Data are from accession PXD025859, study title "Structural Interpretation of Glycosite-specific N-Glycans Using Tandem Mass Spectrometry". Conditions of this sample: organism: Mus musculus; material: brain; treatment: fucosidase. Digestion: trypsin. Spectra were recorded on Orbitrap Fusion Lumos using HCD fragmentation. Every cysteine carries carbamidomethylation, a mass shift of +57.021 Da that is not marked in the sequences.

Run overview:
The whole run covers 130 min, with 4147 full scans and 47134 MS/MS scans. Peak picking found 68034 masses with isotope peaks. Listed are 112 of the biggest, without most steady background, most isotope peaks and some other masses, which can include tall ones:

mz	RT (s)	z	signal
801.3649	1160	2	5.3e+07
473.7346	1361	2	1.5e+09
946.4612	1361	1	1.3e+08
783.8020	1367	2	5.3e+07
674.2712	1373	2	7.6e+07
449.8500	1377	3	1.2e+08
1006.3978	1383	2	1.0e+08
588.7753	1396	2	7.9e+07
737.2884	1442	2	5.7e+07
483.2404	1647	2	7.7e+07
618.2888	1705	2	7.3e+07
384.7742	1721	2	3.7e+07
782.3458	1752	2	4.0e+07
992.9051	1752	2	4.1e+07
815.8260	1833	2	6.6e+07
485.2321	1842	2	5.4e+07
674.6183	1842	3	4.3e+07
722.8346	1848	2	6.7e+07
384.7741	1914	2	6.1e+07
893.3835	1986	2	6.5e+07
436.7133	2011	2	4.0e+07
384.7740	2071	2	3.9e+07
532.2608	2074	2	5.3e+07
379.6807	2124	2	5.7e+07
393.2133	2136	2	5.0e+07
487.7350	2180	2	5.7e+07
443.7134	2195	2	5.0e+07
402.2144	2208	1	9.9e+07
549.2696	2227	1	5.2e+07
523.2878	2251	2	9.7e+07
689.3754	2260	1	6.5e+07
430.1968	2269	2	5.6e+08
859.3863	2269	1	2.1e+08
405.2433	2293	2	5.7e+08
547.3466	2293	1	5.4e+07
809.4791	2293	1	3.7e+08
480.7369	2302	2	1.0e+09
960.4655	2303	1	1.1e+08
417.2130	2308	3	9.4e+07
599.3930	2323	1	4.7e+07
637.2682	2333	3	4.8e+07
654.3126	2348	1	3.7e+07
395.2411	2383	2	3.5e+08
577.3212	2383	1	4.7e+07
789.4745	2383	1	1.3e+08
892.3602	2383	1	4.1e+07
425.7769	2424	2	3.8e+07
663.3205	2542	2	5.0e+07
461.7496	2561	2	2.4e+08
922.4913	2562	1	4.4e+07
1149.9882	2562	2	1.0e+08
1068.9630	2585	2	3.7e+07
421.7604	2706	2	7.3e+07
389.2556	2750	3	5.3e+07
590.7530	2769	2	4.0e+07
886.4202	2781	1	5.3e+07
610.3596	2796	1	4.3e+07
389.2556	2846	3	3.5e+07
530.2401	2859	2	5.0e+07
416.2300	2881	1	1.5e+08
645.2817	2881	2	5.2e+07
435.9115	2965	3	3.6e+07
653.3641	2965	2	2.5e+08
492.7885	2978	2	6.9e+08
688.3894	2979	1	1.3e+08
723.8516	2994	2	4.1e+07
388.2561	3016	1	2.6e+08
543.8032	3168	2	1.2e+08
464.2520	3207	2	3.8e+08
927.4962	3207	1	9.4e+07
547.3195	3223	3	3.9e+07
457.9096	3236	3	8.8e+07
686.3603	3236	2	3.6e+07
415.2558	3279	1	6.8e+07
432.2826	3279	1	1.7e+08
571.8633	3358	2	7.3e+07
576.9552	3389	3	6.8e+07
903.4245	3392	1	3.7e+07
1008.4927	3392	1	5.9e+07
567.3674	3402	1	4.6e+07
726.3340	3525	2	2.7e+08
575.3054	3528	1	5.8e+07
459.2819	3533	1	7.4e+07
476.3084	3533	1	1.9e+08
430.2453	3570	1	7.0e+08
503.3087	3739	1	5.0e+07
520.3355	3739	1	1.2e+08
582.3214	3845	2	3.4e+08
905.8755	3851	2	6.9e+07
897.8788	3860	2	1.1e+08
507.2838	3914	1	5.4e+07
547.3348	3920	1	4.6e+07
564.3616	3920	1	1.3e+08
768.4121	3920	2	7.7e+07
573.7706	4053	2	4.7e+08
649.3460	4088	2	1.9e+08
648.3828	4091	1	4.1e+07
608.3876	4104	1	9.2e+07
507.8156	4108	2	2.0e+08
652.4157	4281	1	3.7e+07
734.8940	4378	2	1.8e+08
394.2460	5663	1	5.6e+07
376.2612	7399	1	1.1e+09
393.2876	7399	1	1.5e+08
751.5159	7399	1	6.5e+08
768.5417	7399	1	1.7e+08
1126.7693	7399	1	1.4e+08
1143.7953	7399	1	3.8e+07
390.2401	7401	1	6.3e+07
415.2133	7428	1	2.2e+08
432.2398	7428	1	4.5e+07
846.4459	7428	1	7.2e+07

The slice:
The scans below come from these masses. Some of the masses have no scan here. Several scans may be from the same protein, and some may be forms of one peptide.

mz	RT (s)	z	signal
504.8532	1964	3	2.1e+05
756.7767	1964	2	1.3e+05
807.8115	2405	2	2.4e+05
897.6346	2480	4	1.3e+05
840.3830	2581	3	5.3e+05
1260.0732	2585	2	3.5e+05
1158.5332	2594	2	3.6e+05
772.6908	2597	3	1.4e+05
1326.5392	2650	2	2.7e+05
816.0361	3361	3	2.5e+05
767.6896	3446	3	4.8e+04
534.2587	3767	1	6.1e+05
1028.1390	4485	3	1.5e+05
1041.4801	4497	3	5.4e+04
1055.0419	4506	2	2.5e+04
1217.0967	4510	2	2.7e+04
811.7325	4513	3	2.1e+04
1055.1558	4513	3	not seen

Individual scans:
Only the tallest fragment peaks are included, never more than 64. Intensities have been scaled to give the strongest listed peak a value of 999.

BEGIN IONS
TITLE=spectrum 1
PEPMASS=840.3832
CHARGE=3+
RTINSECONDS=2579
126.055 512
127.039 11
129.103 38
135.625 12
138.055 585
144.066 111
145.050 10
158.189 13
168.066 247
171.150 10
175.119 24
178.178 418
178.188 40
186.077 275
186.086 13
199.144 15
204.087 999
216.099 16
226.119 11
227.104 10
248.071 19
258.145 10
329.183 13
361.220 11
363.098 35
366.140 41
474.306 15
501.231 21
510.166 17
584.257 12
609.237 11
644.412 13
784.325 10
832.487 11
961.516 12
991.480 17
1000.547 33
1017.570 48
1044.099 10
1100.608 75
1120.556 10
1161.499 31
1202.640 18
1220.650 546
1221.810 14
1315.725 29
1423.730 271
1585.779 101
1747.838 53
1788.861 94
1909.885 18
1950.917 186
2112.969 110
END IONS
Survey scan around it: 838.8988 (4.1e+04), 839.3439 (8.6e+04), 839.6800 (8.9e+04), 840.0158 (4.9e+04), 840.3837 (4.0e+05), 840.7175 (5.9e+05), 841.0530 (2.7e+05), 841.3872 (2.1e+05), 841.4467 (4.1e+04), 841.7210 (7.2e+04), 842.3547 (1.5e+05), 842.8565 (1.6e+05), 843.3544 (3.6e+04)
Suggested sequence: AN[Glycan:HexNAc5Hex3]STGILSVR
Assignment confidence: 0.90
From: Contactin-2 (Cntn2, Q61330)
Peak labels: 138.055: HexNAc fragment, 144.066: HexNAc fragment, 168.066: HexNAc-2H2O, 175.119: y1, 186.077: HexNAc-H2O, 186.086: b2, 204.087: HexNAc, 361.220: y3, 366.140: HexHexNAc, 474.306: y4, 644.412: y6, 832.487: y8, 1017.570: Y0, 1220.650: Y1, 1423.730: Y2, 1585.779: Y3, 1747.838: Y4, 1909.885: Y5

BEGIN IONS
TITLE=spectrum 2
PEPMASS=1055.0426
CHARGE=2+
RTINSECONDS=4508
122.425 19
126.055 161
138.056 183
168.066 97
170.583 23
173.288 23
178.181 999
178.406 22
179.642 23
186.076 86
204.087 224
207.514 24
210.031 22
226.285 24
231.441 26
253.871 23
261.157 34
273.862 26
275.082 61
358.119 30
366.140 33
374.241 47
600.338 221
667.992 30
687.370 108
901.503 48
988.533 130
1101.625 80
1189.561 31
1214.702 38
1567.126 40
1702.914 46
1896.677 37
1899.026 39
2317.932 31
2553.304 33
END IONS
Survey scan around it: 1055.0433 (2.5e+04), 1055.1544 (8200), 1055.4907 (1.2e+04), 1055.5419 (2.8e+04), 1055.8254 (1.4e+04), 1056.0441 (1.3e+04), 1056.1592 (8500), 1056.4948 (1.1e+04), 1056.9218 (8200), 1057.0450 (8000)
Suggested sequence: GLRNCT[Phospho]LLLSTLSPELGGK
Assignment confidence: 0.90
From: Myelin-associated glycoprotein (Mag, P20917)
Peak labels: 261.157: y3, 374.241: y4, 600.338: y6, 687.370: y7, 901.503: y9, 988.533: y10, 1101.625: y11, 1214.702: y12

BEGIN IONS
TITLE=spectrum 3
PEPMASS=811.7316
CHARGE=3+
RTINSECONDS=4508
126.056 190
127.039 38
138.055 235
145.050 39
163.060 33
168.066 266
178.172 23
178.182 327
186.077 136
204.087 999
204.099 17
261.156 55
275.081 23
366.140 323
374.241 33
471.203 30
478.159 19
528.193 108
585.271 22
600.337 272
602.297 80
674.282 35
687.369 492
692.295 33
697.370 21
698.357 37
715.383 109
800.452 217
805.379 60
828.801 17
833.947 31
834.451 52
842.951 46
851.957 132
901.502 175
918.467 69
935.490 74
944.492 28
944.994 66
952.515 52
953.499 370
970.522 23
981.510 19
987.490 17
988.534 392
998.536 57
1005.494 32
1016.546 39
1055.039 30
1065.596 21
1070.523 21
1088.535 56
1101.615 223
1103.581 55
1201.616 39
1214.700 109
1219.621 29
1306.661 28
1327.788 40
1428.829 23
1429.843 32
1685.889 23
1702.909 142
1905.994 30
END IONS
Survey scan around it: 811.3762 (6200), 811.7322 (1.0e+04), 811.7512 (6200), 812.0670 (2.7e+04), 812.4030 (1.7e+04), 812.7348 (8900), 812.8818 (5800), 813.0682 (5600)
Suggested sequence: N[Glycan:HexNAc2Hex2]CTLLLSTLSPELGGK
Assignment confidence: 0.90
From: Myelin-associated glycoprotein (Mag, P20917)
Peak labels: 138.055: HexNAc fragment, 168.066: HexNAc-2H2O, 186.077: HexNAc-H2O, 204.087: HexNAc, 261.156: y3, 275.081: b2, 366.140: HexHexNAc, 374.241: y4, 471.203: b4-H2O, 528.193: Hex2HexNAc, 585.271: b5-NH3, 600.337: y6, 602.297: b5, 687.369: y7, 697.370: b6-H2O, 698.357: b6-NH3, 715.383: b6, 800.452: y8, 851.957: Y0 2+, 901.502: y9, 953.499: Y1 2+, 970.522: y10-H2O, 988.534: y10, 998.536: b9-H2O, 1016.546: b9, 1055.039: Y2 2+, 1101.615: y11, 1103.581: b10, 1214.700: y12, 1327.788: y13, 1428.829: y14, 1429.843: y14 M+1, 1702.909: Y0, 1905.994: Y1

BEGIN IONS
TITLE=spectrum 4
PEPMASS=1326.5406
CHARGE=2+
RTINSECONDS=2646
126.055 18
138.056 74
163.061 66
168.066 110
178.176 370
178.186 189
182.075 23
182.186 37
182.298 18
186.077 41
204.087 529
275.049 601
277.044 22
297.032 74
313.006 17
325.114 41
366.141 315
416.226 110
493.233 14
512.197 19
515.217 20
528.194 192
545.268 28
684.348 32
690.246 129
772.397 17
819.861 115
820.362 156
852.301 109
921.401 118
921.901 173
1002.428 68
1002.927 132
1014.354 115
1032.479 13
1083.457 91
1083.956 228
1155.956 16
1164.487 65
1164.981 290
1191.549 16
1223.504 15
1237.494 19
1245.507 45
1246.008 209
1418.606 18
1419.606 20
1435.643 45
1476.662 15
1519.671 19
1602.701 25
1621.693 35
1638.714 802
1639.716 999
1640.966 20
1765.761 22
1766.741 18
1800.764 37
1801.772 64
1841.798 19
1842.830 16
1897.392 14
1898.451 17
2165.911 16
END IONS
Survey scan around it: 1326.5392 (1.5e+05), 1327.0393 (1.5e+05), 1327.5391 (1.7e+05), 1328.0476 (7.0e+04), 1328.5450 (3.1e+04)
Suggested sequence: M[Oxidation]NGTEMNLEPGSR, glycosylated (about 1200 Da of glycan, composition uncertain)
Assignment confidence: 0.90
From: Contactin-2 (Cntn2, Q61330)
Peak labels: 138.056: HexNAc fragment, 168.066: HexNAc-2H2O, 186.077: HexNAc-H2O, 204.087: HexNAc, 366.141: HexHexNAc, 416.226: y4, 512.197: HexHexNAcFuc, 528.194: Hex2HexNAc, 545.268: y5, 772.397: y7, 1002.428: Y2+Fuc 2+, 1002.927: Y2+Fuc 2+ M+1, 1032.479: y9, 1800.764: Y1+Fuc, 1801.772: Y1+Fuc M+1

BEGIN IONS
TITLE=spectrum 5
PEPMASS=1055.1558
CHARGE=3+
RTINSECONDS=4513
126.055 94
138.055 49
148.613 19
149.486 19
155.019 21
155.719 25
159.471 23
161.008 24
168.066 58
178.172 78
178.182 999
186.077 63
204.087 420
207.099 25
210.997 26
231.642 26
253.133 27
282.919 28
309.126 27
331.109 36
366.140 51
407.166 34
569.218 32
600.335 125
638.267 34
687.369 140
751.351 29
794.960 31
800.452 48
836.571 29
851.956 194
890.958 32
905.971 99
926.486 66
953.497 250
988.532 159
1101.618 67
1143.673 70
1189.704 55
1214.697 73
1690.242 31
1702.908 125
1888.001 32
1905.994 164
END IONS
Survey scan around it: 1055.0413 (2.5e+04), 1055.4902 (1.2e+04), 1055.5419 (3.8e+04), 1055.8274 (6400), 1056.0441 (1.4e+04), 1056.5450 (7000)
Suggested sequence: N[Glycan:HexNAc4Hex4]CTLLLSTLSPELGGK
Assignment confidence: 0.90
From: Myelin-associated glycoprotein (Mag, P20917)
Peak labels: 138.055: HexNAc fragment, 168.066: HexNAc-2H2O, 186.077: HexNAc-H2O, 204.087: HexNAc, 366.140: HexHexNAc, 600.335: y6, 687.369: y7, 800.452: y8, 851.956: Y0 2+, 953.497: Y1 2+, 988.532: y10, 1101.618: y11, 1214.697: y12, 1702.908: Y0, 1905.994: Y1

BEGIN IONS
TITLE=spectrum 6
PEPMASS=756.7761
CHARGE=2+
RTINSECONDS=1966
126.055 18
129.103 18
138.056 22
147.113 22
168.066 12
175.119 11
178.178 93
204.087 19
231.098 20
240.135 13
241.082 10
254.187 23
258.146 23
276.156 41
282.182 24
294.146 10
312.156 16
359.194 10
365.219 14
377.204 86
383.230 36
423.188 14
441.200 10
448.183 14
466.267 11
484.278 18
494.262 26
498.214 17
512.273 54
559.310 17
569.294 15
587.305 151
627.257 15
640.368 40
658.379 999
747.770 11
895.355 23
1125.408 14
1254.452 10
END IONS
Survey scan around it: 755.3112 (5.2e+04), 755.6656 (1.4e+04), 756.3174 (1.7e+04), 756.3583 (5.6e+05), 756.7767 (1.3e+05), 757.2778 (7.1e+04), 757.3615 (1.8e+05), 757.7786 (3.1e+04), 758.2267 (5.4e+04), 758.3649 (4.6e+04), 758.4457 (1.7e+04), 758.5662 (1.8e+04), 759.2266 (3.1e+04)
Suggested sequence: EEEDDHMEYCR
Assignment confidence: 0.90
From: Chromodomain helicase DNA binding protein 3 (Chd3, B1AR17)
Peak labels: 175.119: y1, 231.098: a2, 241.082: b2-H2O, 448.183: y6 2+, 498.214: y3, 627.257: y4, 747.770: precursor-H2O 2+, 895.355: y6, 1125.408: y8, 1254.452: y9

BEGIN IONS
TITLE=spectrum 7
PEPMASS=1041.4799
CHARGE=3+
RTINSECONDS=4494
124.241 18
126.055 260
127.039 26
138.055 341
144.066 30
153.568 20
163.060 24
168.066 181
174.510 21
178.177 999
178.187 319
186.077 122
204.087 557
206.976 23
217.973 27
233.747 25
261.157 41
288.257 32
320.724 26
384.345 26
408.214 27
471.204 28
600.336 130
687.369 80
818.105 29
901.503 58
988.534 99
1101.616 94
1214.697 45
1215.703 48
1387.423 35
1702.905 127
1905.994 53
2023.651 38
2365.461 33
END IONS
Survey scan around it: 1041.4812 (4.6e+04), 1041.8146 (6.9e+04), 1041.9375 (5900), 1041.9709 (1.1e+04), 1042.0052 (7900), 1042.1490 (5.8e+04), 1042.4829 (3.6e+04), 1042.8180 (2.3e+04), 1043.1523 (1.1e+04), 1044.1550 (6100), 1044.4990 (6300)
Suggested sequence: N[Glycan:HexNAc3Hex5]CTLLLSTLSPELGGK
Assignment confidence: 0.90
From: Myelin-associated glycoprotein (Mag, P20917)
Peak labels: 138.055: HexNAc fragment, 144.066: HexNAc fragment, 168.066: HexNAc-2H2O, 186.077: HexNAc-H2O, 204.087: HexNAc, 261.157: y3, 471.204: b4-H2O, 600.336: y6, 687.369: y7, 901.503: y9, 988.534: y10, 1101.616: y11, 1214.697: y12, 1215.703: y12 M+1, 1702.905: Y0, 1905.994: Y1

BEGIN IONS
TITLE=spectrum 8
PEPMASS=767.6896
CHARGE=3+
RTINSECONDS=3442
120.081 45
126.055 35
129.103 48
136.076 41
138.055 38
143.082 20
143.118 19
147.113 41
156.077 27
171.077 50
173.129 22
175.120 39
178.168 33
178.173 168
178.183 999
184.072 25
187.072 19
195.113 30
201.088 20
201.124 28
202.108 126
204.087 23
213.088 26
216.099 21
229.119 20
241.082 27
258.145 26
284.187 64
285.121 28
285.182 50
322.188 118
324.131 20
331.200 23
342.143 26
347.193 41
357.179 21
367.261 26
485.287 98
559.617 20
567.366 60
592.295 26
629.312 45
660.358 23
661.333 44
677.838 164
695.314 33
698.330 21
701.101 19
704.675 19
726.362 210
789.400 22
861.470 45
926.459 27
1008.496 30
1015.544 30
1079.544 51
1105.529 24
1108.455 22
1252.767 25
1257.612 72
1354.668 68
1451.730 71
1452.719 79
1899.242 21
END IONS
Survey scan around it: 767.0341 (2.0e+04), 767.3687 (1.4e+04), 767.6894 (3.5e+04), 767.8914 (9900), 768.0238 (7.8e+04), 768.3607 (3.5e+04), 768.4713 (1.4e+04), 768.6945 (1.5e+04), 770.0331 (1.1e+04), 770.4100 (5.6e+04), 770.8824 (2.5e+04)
Suggested sequence: GGSTGGGGGFDPPPAYHEVVDAEK
Assignment confidence: 0.90
From: Ubiquitin carboxyl-terminal hydrolase 24 (Usp24, B1AY13)
Peak labels: 120.081: F immonium, 129.103: y1-H2O, 136.076: Y immonium, 147.113: y1, 184.072: b3-H2O, 216.099: int(TGG), 258.145: y2-H2O, 285.121: b4-H2O, 342.143: b5-H2O, 347.193: y3, 629.312: y11 2+, 660.358: y6, 677.838: y12 2+, 695.314: int(PPAYHE), 726.362: y13 2+, 789.400: y7, 926.459: y8, 1257.612: y11, 1354.668: y12, 1451.730: y13
Likely also present: ADIGVAM[Oxidation]GIVGSDVSK/2 at m/z 767.90, with 187.072: b2, 357.179: b4, 592.295: y6, 861.470: y9, 1079.544: y11

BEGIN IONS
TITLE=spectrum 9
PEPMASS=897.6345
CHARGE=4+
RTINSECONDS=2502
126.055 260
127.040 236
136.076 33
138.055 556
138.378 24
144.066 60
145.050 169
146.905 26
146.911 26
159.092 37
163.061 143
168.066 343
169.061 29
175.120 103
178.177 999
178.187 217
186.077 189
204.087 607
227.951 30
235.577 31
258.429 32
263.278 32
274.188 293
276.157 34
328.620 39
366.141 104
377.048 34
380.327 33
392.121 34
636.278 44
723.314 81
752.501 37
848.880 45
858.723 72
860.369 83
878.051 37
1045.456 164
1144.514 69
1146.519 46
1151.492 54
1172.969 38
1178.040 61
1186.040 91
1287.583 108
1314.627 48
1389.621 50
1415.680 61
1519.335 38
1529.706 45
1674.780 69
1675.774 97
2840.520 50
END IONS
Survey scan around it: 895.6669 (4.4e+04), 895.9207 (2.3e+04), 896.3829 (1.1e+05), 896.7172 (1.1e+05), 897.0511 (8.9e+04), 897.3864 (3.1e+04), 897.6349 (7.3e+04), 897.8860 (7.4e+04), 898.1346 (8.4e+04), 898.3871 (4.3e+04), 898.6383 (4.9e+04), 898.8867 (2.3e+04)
Suggested sequence: WPADKEN[Glycan:HexNAc2Hex5]DTGIVGQHSSCDVR
Assignment confidence: 0.90
From: Ectonucleoside triphosphate diphosphohydrolase 2 (Entpd2, O55026)
Peak labels: 138.055: HexNAc fragment, 144.066: HexNAc fragment, 159.092: W immonium, 168.066: HexNAc-2H2O, 175.120: y1, 186.077: HexNAc-H2O, 204.087: HexNAc, 274.188: y2, 366.141: HexHexNAc, 636.278: y5, 723.314: y6, 858.723: Y1 3+, 860.369: y7, 1045.456: y9, 1144.514: y10, 1186.040: Y0 2+, 1287.583: Y1 2+, 1314.627: y12, 1415.680: y13

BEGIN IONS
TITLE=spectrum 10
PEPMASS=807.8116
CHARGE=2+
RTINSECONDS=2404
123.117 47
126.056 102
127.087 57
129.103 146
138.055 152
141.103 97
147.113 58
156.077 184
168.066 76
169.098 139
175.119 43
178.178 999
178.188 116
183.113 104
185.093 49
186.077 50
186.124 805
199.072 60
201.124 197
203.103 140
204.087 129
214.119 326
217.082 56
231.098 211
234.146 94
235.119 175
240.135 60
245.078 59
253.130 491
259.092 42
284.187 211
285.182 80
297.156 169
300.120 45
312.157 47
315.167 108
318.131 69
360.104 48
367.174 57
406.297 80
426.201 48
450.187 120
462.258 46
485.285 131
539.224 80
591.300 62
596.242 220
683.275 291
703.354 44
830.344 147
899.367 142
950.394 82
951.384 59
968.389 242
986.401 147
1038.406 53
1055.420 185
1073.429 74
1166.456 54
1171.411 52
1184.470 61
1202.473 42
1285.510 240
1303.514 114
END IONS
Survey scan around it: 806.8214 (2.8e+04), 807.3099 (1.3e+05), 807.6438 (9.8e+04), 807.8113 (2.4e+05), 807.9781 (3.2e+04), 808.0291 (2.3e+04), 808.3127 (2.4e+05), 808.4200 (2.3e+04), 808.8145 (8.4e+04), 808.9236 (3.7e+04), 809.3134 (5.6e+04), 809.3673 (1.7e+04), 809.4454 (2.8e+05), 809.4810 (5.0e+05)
Suggested sequence: NVTESSS[Phospho]FSGGDNPH
Assignment confidence: 0.90
Not ruled out: NVTESS[Phospho]SFSGGDNPH, 0.05
Too few site-determining ions to place the modification firmly.
From: Myelin-associated glycoprotein (Mag, P20917)
Peak labels (top candidate): 156.077: y1, 183.113: int(VT-H2O), 186.124: a2, 199.072: int(ES-H2O), 201.124: int(VT), 203.103: int(TE-CO), 214.119: b2, 217.082: int(ES), 231.098: int(TE), 235.119: y2-H2O, 253.130: y2, 297.156: b3-H2O, 300.120: int(TES-H2O), 315.167: b3, 318.131: int(TES), 367.174: y3, 426.201: b4-H2O, 450.187: y9-H3PO4 2+, 539.224: y5, 596.242: y6, 683.275: y7, 830.344: y8, 899.367: y9-H3PO4, 986.401: y10-H3PO4, 1073.429: y11-H3PO4, 1171.411: y11, 1202.473: y12-H3PO4, 1303.514: y13-H3PO4

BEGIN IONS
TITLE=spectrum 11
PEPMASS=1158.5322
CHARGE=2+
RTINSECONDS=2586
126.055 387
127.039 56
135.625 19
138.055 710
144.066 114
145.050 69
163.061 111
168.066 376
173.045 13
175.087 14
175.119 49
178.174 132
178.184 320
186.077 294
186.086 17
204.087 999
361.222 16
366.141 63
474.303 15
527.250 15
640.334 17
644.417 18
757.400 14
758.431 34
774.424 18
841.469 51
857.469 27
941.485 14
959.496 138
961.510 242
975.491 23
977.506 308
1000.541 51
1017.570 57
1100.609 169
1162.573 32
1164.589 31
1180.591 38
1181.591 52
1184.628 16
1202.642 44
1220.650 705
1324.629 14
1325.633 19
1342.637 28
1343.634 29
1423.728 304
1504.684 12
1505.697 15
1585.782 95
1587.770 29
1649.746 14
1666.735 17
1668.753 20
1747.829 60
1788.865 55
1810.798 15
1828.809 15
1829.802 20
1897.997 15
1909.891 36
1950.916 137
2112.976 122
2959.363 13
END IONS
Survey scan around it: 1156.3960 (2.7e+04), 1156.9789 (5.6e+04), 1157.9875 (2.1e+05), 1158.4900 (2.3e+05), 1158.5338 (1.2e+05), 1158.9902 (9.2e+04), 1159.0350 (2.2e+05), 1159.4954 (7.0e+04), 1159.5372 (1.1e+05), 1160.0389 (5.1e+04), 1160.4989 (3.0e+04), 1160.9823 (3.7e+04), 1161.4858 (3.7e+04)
Suggested sequence: AN[Glycan:HexNAc4Hex3]STGILSVR
Assignment confidence: 0.90
From: Contactin-2 (Cntn2, Q61330)
Peak labels: 138.055: HexNAc fragment, 144.066: HexNAc fragment, 168.066: HexNAc-2H2O, 175.119: y1, 186.077: HexNAc-H2O, 186.086: b2, 204.087: HexNAc, 361.222: y3, 366.141: HexHexNAc, 474.303: y4, 527.250: b6-NH3, 640.334: b7-NH3, 644.417: y6, 1017.570: Y0, 1220.650: Y1, 1423.728: Y2, 1585.782: Y3, 1747.829: Y4, 1909.891: Y5

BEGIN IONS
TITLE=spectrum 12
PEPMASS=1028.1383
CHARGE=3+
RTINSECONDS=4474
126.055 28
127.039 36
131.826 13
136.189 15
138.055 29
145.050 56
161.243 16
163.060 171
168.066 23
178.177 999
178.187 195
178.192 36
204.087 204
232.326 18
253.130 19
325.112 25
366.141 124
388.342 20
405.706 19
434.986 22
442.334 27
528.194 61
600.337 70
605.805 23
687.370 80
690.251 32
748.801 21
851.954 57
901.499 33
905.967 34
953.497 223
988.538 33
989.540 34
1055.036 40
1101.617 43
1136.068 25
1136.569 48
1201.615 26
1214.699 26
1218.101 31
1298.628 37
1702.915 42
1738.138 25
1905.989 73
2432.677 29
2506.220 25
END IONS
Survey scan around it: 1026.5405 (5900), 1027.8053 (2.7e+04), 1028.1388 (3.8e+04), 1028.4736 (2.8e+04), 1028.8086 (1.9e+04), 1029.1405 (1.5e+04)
Suggested sequence: N[Glycan:HexNAc2Hex6]CTLLLSTLSPELGGK at M+1
Assignment confidence: 0.90
From: Myelin-associated glycoprotein (Mag, P20917)
Peak labels: 138.055: HexNAc fragment, 168.066: HexNAc-2H2O, 204.087: HexNAc, 366.141: HexHexNAc, 528.194: Hex2HexNAc, 600.337: y6, 687.370: y7, 851.954: Y0 2+, 901.499: y9, 953.497: Y1 2+, 988.538: y10, 989.540: y10 M+1, 1055.036: Y2 2+, 1101.617: y11, 1136.068: Y3 2+, 1136.569: Y3 2+ M+1, 1214.699: y12, 1702.915: Y0, 1905.989: Y1

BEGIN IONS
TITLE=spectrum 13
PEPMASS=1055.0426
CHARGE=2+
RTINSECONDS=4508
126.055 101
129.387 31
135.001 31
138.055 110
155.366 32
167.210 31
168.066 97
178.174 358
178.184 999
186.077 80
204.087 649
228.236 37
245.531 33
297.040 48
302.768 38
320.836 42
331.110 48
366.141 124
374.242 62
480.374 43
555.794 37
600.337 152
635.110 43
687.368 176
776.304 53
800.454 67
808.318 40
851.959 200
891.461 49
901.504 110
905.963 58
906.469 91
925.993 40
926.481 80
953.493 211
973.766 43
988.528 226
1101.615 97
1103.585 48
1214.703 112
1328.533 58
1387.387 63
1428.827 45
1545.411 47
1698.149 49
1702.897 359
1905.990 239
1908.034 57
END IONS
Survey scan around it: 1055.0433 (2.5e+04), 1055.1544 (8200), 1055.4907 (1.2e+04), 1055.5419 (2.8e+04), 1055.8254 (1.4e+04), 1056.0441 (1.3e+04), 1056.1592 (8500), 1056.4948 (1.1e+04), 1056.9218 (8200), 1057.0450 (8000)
The same precursor as scan 2 and at about the same time. Shared peaks include scan 2's y4, y6, y7, y9, y10, y11 and y12.
Suggested sequence: GLRNCT[Phospho]LLLSTLSPELGGK
Assignment confidence: 0.99
From: Myelin-associated glycoprotein (Mag, P20917)
Peak labels: 374.242: y4, 600.337: y6, 687.368: y7, 800.454: y8, 901.504: y9, 953.493: b17 2+, 988.528: y10, 1101.615: y11, 1214.703: y12

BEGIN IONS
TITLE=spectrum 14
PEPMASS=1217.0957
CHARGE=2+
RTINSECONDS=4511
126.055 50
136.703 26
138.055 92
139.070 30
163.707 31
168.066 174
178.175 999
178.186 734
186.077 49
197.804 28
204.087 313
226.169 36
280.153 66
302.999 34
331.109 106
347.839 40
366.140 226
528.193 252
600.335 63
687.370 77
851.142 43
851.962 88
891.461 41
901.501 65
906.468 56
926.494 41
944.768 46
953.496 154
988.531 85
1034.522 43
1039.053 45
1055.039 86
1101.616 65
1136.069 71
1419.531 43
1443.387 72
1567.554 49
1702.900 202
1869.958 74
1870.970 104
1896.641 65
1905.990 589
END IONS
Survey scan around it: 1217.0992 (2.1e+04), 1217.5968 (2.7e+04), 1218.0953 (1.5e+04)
Suggested sequence: N[Glycan:HexNAc2Hex2]CTLLLSTLSPELGGK
Assignment confidence: 0.90
From: Myelin-associated glycoprotein (Mag, P20917)
Peak labels: 138.055: HexNAc fragment, 168.066: HexNAc-2H2O, 186.077: HexNAc-H2O, 204.087: HexNAc, 366.140: HexHexNAc, 528.193: Hex2HexNAc, 600.335: y6, 687.370: y7, 851.962: Y0 2+, 901.501: y9, 953.496: Y1 2+, 988.531: y10, 1055.039: Y2 2+, 1101.616: y11, 1136.069: Y3 2+, 1702.900: Y0, 1905.990: Y1

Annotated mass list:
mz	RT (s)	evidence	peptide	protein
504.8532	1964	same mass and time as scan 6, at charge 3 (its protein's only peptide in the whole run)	EEEDDHMEYCR	Chd3 (rests on one peptide)
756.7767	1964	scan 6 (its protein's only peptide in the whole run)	EEEDDHMEYCR	Chd3 (rests on one peptide)
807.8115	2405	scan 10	NVTESSS[Phospho]FSGGDNPH (site uncertain)	Mag
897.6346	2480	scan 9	WPADKEN[Glycan:HexNAc2Hex5]DTGIVGQHSSCDVR	Entpd2
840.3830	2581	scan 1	AN[Glycan:HexNAc5Hex3]STGILSVR	Cntn2
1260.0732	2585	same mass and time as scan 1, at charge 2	AN[Glycan:HexNAc5Hex3]STGILSVR	Cntn2
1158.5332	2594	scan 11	AN[Glycan:HexNAc4Hex3]STGILSVR	Cntn2
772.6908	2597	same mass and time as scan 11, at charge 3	AN[Glycan:HexNAc4Hex3]STGILSVR	Cntn2
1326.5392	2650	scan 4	M[Oxidation]NGTEMNLEPGSR, glycosylated (about 1200 Da of glycan, composition uncertain)	Cntn2
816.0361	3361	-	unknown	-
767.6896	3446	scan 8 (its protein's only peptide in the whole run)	GGSTGGGGGFDPPPAYHEVVDAEK	Usp24 (rests on one peptide)
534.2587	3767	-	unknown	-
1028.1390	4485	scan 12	N[Glycan:HexNAc2Hex6]CTLLLSTLSPELGGK at M+1	Mag
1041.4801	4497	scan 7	N[Glycan:HexNAc3Hex5]CTLLLSTLSPELGGK	Mag
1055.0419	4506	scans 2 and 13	GLRNCT[Phospho]LLLSTLSPELGGK	Mag
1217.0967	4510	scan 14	N[Glycan:HexNAc2Hex2]CTLLLSTLSPELGGK	Mag
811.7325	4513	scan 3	N[Glycan:HexNAc2Hex2]CTLLLSTLSPELGGK	Mag
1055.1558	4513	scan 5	N[Glycan:HexNAc4Hex4]CTLLLSTLSPELGGK	Mag

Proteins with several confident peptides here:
- Scans 1, 4 and 11: 2 peptides of Contactin-2 (Cntn2, Q61330). These scans cover residues 77-89 and 499-508 of its 1040 residues.
- Scans 2, 3, 5, 7, 10, 12, 13 and 14: 3 peptides of Myelin-associated glycoprotein (Mag, P20917). These scans cover residues 96-114 and 541-555 of its 627 residues.